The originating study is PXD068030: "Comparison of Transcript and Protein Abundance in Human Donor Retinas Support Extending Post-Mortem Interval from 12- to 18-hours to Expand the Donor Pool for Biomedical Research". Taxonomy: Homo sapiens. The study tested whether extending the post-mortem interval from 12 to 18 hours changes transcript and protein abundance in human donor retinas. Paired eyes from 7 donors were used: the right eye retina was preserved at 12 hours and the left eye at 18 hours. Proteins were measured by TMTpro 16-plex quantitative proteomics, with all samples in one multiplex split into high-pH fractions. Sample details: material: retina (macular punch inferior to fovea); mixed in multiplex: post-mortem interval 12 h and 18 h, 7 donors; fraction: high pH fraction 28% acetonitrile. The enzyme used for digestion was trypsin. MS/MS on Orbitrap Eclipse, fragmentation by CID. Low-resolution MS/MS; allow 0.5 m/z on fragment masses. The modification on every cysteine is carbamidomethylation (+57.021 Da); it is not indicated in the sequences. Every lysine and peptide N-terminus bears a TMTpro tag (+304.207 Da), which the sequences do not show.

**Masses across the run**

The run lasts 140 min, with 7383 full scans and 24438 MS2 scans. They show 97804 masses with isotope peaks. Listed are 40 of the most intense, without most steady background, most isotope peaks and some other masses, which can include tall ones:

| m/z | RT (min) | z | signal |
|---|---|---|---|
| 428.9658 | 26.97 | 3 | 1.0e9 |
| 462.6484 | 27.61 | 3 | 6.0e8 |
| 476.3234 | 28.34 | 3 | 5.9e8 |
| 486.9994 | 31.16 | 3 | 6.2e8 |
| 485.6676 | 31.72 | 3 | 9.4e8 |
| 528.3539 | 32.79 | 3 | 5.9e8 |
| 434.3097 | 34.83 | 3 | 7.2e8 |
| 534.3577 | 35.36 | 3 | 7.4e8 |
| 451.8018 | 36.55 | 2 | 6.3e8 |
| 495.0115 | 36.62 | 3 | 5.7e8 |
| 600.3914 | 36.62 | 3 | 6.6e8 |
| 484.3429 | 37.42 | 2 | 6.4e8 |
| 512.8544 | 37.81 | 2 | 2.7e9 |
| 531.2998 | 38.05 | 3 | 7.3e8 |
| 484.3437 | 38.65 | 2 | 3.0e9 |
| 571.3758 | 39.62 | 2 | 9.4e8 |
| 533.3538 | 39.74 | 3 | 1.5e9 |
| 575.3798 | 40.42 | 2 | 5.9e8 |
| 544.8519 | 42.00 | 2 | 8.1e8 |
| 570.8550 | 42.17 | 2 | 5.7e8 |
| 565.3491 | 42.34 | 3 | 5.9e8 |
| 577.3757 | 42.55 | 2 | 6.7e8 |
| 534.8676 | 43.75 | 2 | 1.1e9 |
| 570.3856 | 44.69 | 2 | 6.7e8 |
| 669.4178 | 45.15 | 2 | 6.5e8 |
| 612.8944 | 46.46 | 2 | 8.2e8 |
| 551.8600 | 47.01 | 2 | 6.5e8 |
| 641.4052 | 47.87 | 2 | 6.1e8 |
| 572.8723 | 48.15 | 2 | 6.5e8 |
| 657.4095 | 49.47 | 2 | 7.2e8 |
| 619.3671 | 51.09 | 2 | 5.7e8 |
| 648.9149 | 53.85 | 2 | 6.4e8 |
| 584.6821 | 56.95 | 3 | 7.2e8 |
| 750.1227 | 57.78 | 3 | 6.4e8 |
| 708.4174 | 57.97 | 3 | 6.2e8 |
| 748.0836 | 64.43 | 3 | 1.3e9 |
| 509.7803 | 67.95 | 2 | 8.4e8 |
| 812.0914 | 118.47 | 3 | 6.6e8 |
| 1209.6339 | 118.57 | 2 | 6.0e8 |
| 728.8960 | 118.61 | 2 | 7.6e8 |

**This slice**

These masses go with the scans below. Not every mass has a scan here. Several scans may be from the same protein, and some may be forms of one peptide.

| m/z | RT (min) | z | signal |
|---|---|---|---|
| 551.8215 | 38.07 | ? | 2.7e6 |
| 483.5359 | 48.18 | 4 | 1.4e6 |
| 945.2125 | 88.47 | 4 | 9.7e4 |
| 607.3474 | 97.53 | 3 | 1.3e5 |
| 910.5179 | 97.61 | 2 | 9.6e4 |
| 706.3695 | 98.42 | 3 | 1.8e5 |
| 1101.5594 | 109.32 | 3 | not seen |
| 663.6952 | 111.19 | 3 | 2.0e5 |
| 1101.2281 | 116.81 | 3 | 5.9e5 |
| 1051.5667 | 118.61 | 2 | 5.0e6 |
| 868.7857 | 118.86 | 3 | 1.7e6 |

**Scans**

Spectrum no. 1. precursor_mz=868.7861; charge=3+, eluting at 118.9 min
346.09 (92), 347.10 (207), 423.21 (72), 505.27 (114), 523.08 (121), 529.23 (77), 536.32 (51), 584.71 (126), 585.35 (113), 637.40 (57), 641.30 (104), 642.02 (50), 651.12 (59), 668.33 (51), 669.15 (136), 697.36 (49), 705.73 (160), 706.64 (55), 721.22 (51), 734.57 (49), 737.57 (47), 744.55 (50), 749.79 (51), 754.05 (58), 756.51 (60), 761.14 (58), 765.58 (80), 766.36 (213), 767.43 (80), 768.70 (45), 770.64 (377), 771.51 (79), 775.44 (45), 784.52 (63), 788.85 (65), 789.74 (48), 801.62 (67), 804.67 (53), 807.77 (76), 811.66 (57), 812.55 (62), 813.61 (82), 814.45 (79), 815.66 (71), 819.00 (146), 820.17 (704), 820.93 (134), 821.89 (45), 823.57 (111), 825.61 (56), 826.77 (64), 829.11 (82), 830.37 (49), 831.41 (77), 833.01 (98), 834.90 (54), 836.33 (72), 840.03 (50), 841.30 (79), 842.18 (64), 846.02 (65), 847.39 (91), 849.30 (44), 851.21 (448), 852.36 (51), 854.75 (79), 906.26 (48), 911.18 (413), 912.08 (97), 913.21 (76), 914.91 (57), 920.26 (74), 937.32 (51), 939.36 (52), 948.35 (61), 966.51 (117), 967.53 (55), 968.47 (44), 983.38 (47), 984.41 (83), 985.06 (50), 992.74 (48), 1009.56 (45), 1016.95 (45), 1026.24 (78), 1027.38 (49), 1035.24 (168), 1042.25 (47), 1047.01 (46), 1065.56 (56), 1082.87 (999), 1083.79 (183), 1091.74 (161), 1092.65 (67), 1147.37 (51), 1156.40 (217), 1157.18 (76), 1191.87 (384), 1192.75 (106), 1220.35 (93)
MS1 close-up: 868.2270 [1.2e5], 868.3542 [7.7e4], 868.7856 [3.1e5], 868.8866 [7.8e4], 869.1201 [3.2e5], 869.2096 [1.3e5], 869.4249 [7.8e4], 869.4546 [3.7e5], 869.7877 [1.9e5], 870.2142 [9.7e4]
Top candidate: ELAFFANALEEVSIETIEAGF
Posterior probability: 90%
Source protein: Isocitrate dehydrogenase [NADP] cytoplasmic (IDH1, O75874)
Ion assignments: 423.21 = y4, 536.32 = y5, 637.40 = y6, 705.73 = b10++, 765.58 = b4, 766.36 = y7, 767.43 = y7 isotope, 770.64 = b11++, 820.17 = b12++, 911.18 = b14-H2O++, 966.51 = y9, 967.53 = y9 isotope, 984.41 = b15++, 1035.24 = b16++, 1065.56 = y10, 1082.87 = b17-H2O++, 1091.74 = b17++, 1156.40 = b18++, 1191.87 = b19++, 1220.35 = b20++

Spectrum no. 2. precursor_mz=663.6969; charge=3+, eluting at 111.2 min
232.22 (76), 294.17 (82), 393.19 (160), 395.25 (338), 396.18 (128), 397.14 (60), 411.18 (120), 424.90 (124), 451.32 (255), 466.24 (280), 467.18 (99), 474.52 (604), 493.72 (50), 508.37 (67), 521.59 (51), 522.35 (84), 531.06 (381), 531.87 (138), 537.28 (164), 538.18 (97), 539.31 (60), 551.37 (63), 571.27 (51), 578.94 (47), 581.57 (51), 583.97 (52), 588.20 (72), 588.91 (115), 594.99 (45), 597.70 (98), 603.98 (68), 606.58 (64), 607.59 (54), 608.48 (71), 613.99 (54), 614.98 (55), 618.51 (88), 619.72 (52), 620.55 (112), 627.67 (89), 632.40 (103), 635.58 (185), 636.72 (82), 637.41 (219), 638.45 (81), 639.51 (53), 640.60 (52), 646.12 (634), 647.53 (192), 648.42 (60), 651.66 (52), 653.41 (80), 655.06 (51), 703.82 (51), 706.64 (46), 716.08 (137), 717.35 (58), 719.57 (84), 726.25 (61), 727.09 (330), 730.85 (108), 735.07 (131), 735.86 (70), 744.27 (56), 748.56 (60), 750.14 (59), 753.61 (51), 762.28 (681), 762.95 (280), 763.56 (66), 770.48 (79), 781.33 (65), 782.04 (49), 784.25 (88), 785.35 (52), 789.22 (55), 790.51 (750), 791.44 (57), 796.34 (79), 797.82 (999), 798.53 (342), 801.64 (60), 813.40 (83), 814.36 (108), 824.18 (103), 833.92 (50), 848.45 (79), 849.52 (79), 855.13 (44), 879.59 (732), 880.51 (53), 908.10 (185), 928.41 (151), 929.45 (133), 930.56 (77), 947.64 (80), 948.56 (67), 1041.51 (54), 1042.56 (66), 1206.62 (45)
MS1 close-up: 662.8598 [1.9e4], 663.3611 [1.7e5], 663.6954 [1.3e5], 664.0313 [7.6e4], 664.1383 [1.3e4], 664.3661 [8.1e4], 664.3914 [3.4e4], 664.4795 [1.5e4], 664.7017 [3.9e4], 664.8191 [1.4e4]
Top candidate: TLSELVLDFEAAYGR isolated at M+1
Posterior probability: 90%
Source protein: Tubulinyl-Tyr carboxypeptidase 1 (VASH1, Q7L8A9)
Ion assignments: 232.22 = y2, 395.25 = y3, 396.18 = y3 isotope, 424.90 = b5++, 466.24 = y4, 467.18 = y4 isotope, 474.52 = b6++, 531.06 = b7++, 537.28 = y5, 618.51 = y11-H2O++, 627.67 = y11++, 762.28 = b11++, 797.82 = b12++, 813.40 = y7, 848.45 = b5, 928.41 = y8, 947.64 = b6, 1041.51 = y9

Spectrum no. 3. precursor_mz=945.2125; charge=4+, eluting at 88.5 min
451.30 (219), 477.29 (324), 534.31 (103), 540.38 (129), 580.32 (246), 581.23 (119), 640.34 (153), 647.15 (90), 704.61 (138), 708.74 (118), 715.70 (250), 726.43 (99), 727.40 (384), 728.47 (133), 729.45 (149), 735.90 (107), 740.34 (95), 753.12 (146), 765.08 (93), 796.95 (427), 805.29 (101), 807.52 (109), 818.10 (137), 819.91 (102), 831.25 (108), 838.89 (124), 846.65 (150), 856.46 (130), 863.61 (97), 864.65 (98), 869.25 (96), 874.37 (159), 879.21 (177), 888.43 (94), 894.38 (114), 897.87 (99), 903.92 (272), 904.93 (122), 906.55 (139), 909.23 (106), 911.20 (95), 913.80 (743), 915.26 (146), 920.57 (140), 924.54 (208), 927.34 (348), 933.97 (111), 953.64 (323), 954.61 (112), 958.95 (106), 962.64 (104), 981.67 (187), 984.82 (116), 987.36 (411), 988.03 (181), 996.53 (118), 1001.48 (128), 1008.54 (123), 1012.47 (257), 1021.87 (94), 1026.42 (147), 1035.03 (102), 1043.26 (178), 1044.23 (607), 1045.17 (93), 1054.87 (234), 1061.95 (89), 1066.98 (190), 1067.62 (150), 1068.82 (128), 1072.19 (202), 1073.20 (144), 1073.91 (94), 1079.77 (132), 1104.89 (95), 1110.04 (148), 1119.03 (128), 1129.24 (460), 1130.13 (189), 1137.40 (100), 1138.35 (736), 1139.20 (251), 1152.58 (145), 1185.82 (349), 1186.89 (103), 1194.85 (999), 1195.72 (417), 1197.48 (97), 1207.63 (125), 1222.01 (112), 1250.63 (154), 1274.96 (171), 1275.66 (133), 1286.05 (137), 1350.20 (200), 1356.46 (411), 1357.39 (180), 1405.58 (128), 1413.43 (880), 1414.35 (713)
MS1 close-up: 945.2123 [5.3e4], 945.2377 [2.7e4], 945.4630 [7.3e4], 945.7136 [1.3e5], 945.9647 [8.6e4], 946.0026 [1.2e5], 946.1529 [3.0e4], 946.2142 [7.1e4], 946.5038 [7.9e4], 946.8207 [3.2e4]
Top candidate: VDILENQTMDNHMQLGMICYNPEFEK
Posterior probability: 99%
Source protein: Glutathione S-transferase Mu 1 (GSTM1, P09488)
Ion assignments: 451.30 = y1, 477.29 = y5++, 580.32 = y2, 581.23 = y2 isotope, 727.40 = y3, 728.47 = y3 isotope, 856.46 = y4, 874.37 = b5, 953.64 = y5, 954.61 = y5 isotope, 987.36 = b14++, 1044.23 = b15++, 1067.62 = y6, 1068.82 = y6 isotope, 1129.24 = b17-H2O++, 1138.35 = b17++, 1185.82 = b18-H2O++, 1194.85 = b18++, 1356.46 = b20++, 1413.43 = b21++

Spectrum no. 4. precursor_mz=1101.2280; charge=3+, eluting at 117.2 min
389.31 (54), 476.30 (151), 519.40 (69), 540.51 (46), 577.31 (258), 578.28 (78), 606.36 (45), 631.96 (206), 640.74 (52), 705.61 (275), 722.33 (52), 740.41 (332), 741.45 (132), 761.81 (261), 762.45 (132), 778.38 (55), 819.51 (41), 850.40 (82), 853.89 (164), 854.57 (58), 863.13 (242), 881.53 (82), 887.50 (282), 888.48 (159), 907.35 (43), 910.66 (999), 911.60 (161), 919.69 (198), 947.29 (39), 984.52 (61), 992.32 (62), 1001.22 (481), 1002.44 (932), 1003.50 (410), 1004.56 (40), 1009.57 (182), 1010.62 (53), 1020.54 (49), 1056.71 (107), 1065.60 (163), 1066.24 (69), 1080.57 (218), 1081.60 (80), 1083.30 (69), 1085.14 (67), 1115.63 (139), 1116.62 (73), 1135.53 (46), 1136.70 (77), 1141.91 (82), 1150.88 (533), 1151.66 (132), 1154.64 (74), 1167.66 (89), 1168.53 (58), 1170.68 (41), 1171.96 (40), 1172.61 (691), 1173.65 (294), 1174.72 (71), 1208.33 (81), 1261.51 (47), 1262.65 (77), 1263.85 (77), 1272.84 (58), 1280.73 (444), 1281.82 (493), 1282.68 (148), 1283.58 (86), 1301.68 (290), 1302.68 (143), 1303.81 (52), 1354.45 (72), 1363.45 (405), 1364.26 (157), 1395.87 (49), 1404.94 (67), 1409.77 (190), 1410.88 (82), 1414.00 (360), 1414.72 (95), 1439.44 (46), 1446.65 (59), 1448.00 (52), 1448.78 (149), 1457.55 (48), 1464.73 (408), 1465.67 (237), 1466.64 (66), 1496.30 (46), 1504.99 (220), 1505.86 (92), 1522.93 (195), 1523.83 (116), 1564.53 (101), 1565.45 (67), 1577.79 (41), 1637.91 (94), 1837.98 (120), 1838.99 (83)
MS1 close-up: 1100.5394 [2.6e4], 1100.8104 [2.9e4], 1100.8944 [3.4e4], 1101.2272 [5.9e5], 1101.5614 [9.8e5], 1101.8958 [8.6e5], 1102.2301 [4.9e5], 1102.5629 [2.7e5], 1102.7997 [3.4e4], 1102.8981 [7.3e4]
Top candidate: TLSSSTQASIEIDSLYEGIDFYTSITR
Posterior probability: 99%
Source protein: Heat shock cognate 71 kDa protein (HSPA8, P11142)
Ion assignments: 389.31 = y3, 476.30 = y4, 519.40 = b2, 577.31 = y5, 578.28 = y5 isotope, 606.36 = b3, 705.61 = b11++, 722.33 = y6-H2O, 740.41 = y6, 741.45 = y6 isotope, 762.45 = b5-H2O, 819.51 = b13++, 853.89 = b14-H2O++, 863.13 = b14++, 881.53 = b6, 887.50 = y7, 888.48 = y7 isotope, 910.66 = b15-H2O++, 919.69 = b15++, 947.29 = y16++, 984.52 = y8-H2O, 1001.22 = b16++, 1002.44 = y8, 1003.50 = y8 isotope, 1009.57 = b7, 1010.62 = b7 isotope, 1056.71 = b17-H2O++, 1065.60 = b17++, 1080.57 = b8, 1081.60 = b8 isotope, 1085.14 = b18-H2O++, 1115.63 = y9, 1116.62 = y9 isotope, 1150.88 = b19++, 1154.64 = y10-H2O, 1167.66 = b9, 1168.53 = b9 isotope, 1172.61 = y10, 1173.65 = y10 isotope, 1208.33 = b20++, 1262.65 = b10-H2O, 1272.84 = b21-H2O++, 1280.73 = b10, 1281.82 = b21++, 1301.68 = y11, 1302.68 = y11 isotope, 1363.45 = b22++, 1409.77 = b11, 1410.88 = b11 isotope, 1414.00 = b23++, 1446.65 = y12-H2O, 1448.78 = y26++, 1464.73 = y12, 1465.67 = y12 isotope, 1504.99 = b25-H2O++, 1522.93 = b12, 1523.83 = b12 isotope, 1564.53 = b26++, 1577.79 = y13, 1637.91 = b13, 1837.98 = b15, 1838.99 = b15 isotope

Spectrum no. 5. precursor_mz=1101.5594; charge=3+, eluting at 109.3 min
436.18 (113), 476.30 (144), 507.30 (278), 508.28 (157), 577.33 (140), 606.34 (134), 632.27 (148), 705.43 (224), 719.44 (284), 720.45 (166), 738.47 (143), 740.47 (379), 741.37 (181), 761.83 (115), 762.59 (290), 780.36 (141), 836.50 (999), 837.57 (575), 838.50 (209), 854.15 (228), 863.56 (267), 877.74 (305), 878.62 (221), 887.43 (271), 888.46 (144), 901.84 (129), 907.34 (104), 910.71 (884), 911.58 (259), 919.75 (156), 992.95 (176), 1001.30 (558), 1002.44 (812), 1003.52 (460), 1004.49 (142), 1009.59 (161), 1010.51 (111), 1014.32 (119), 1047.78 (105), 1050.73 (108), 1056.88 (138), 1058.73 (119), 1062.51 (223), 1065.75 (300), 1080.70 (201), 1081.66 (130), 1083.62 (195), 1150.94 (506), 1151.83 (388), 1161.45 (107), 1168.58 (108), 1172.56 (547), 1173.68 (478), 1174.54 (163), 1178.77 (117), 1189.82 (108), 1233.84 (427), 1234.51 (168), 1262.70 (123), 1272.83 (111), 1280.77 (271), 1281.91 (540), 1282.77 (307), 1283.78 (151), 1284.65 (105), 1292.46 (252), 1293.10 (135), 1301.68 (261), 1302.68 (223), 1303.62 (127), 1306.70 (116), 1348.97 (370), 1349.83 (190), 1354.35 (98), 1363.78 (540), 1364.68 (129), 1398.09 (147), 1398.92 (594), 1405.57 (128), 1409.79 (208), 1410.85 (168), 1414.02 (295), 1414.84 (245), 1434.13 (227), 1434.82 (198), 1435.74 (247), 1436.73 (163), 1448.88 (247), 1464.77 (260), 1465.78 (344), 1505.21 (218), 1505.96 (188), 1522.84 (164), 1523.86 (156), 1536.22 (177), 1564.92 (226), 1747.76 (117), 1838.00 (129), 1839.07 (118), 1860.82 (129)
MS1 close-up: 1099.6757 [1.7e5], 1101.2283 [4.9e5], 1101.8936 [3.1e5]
Top candidate: TLSSSTQASIEIDSLYEGIDFYTSITR isolated at M+1
Posterior probability: 80%
Competing matches: something unlisted (confidence 20%)
Source protein: Heat shock cognate 71 kDa protein (HSPA8, P11142), if the peptide is right
Ion assignments: 476.30 = y4, 577.33 = y5, 606.34 = b3, 740.47 = y6, 741.37 = y6 isotope, 780.36 = b5, 854.15 = b14-H2O++, 887.43 = y7, 888.46 = y7 isotope, 910.71 = b15-H2O++, 919.75 = b15++, 1001.30 = b16++, 1002.44 = y8, 1003.52 = y8 isotope, 1009.59 = b7, 1010.51 = b7 isotope, 1062.51 = b8-H2O, 1065.75 = b17++, 1080.70 = b8, 1081.66 = b8 isotope, 1150.94 = b19++, 1172.56 = y10, 1173.68 = y10 isotope, 1262.70 = b10-H2O, 1272.83 = b21-H2O++, 1280.77 = b10, 1281.91 = b21++, 1301.68 = y11, 1302.68 = y11 isotope, 1348.97 = y24++, 1354.35 = b22-H2O++, 1409.79 = b11, 1410.85 = b11 isotope, 1414.02 = b23++, 1448.88 = y26++, 1464.77 = y12, 1522.84 = b12, 1523.86 = b12 isotope, 1838.00 = b15, 1839.07 = b15 isotope

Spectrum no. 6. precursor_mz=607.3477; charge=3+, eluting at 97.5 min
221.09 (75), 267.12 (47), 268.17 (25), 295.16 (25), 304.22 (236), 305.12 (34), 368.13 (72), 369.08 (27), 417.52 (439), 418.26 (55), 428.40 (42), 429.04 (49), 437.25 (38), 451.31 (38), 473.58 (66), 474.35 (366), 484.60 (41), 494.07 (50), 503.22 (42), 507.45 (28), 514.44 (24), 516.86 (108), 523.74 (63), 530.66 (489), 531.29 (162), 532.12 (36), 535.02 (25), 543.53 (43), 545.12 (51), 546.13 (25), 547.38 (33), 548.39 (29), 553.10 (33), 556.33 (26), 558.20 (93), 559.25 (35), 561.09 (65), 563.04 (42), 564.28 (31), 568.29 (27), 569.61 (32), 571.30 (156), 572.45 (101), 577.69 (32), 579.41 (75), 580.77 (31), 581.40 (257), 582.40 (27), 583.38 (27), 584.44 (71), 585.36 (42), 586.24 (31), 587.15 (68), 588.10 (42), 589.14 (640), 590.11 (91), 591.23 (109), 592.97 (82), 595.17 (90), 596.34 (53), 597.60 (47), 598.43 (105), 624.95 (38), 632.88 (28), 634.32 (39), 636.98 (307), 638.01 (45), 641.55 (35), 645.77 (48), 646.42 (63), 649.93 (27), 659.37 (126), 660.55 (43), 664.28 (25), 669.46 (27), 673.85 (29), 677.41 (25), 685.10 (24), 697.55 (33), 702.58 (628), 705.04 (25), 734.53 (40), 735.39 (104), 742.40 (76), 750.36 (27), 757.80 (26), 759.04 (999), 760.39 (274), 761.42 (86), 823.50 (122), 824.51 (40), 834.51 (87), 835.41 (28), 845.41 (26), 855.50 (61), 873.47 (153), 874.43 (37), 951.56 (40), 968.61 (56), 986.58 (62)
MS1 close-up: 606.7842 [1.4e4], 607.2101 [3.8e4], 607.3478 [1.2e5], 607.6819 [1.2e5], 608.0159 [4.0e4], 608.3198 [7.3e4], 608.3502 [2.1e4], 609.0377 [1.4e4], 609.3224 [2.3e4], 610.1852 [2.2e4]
Top candidate: AACGAVLLTELLER
Posterior probability: 99%
Source protein: Solute carrier family 15 member 4 (SLC15A4, Q8N697)
Ion assignments: 304.22 = y2, 474.35 = b7++, 530.66 = b8++, 581.40 = b9++, 598.43 = y11-H2O++, 636.98 = b10-H2O++, 659.37 = y5, 660.55 = y5 isotope, 664.28 = b4, 702.58 = b11++, 735.39 = b5, 742.40 = y6-H2O, 759.04 = b12++, 760.39 = y6, 761.42 = y6 isotope, 823.50 = b13++, 834.51 = b6, 835.41 = b6 isotope, 873.47 = y7, 874.43 = y7 isotope, 986.58 = y8

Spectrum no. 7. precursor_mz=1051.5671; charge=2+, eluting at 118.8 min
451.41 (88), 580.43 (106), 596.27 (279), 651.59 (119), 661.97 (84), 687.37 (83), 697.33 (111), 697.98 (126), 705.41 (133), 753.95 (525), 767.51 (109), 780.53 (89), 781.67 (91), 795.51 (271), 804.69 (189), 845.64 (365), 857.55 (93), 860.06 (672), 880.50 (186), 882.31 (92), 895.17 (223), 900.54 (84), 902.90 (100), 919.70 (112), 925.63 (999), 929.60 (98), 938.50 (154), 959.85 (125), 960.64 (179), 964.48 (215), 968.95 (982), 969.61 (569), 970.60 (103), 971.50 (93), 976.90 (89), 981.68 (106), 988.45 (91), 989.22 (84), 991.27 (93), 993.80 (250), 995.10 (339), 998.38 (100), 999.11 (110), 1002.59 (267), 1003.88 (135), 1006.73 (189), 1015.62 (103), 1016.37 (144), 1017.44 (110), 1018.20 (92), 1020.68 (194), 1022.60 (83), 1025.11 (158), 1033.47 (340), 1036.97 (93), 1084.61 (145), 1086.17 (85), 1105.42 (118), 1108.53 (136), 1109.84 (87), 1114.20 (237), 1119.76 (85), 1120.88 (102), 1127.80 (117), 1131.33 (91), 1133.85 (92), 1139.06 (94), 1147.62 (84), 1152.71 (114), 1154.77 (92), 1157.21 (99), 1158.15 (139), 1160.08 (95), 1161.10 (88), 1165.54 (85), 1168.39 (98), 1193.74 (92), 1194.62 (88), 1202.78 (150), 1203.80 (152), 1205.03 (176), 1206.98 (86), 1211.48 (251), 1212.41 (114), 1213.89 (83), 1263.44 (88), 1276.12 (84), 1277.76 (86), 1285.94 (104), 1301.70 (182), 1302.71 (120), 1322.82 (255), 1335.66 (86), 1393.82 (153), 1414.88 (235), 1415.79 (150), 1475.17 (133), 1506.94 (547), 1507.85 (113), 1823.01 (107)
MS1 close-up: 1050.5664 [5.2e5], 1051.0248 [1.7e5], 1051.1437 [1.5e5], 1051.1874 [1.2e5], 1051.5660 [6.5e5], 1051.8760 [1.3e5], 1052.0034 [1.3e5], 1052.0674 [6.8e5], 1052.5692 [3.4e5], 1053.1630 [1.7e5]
Top candidate: DFSLILDDVAITELSF
Posterior probability: 85%
Competing matches: something unlisted (confidence 15%)
Source protein: Prohibitin-2 (PHB2, Q99623)
Ion assignments: 596.27 = y5, 767.51 = b4, 780.53 = y7, 880.50 = b5, 993.80 = b6, 1108.53 = b7, 1322.82 = b9, 1335.66 = y12, 1393.82 = b10, 1506.94 = b11, 1507.85 = b11 isotope

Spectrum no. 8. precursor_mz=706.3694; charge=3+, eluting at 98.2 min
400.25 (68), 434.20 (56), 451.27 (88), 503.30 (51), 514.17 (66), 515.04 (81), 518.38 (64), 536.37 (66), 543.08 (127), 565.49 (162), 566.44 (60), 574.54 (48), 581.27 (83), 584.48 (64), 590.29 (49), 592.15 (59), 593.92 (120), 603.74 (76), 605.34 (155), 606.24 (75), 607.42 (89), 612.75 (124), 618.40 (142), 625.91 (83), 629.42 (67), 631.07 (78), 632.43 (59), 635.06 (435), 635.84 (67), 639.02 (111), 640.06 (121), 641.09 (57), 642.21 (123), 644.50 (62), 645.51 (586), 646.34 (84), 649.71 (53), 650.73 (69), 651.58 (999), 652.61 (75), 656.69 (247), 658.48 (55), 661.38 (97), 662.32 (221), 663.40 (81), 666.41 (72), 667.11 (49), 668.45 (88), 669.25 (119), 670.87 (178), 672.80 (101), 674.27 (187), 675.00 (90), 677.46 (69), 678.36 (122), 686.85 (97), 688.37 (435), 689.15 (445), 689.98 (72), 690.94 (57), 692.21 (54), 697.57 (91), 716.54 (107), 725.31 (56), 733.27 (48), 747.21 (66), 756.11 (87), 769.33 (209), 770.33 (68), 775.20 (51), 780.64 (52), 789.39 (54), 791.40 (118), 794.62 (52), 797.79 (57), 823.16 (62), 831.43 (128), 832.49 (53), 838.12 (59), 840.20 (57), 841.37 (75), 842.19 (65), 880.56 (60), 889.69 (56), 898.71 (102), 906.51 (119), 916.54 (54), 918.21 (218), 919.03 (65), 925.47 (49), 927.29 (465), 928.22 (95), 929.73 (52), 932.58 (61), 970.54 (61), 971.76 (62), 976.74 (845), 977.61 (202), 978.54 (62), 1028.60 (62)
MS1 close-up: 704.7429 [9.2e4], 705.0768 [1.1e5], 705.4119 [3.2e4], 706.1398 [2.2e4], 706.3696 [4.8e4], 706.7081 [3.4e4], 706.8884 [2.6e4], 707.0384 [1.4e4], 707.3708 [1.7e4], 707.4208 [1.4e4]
Top candidate: GPAVGIDLGTTYSCVGVF
Posterior probability: 85%
Competing matches: something unlisted (confidence 15%)
Source protein: Heat shock cognate 71 kDa protein (HSPA8, P11142)
Ion assignments: 543.08 = b9++, 581.27 = y5, 629.42 = b4, 635.06 = b11-H2O++, 668.45 = y6 or b5-H2O, 831.43 = y7, 832.49 = y7 isotope, 898.71 = b15++, 918.21 = b16-H2O++, 927.29 = b16++, 976.74 = b17++

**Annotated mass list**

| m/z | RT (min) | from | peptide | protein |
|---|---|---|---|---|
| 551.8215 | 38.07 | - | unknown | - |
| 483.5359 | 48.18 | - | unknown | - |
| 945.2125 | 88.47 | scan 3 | VDILENQTMDNHMQLGMICYNPEFEK | GSTM1 |
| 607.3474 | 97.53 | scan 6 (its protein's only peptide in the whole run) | AACGAVLLTELLER | SLC15A4 (rests on one peptide) |
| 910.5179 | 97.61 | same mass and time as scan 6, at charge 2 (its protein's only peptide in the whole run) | AACGAVLLTELLER | SLC15A4 (rests on one peptide) |
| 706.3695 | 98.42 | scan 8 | GPAVGIDLGTTYSCVGVF | HSPA8 |
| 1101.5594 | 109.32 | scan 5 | TLSSSTQASIEIDSLYEGIDFYTSITR isolated at M+1 (uncertain) | HSPA8, if the peptide is right |
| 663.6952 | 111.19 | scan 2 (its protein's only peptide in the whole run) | TLSELVLDFEAAYGR isolated at M+1 | VASH1 (rests on one peptide) |
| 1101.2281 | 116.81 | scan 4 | TLSSSTQASIEIDSLYEGIDFYTSITR | HSPA8 |
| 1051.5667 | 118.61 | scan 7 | DFSLILDDVAITELSF | PHB2 |
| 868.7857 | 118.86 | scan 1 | ELAFFANALEEVSIETIEAGF | IDH1 |

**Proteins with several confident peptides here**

- Scans 4 and 8: 2 peptides of Heat shock cognate 71 kDa protein (HSPA8, P11142). These scans cover residues 4-21 and 273-299 of its 646 residues. Scan 5 may belong here too.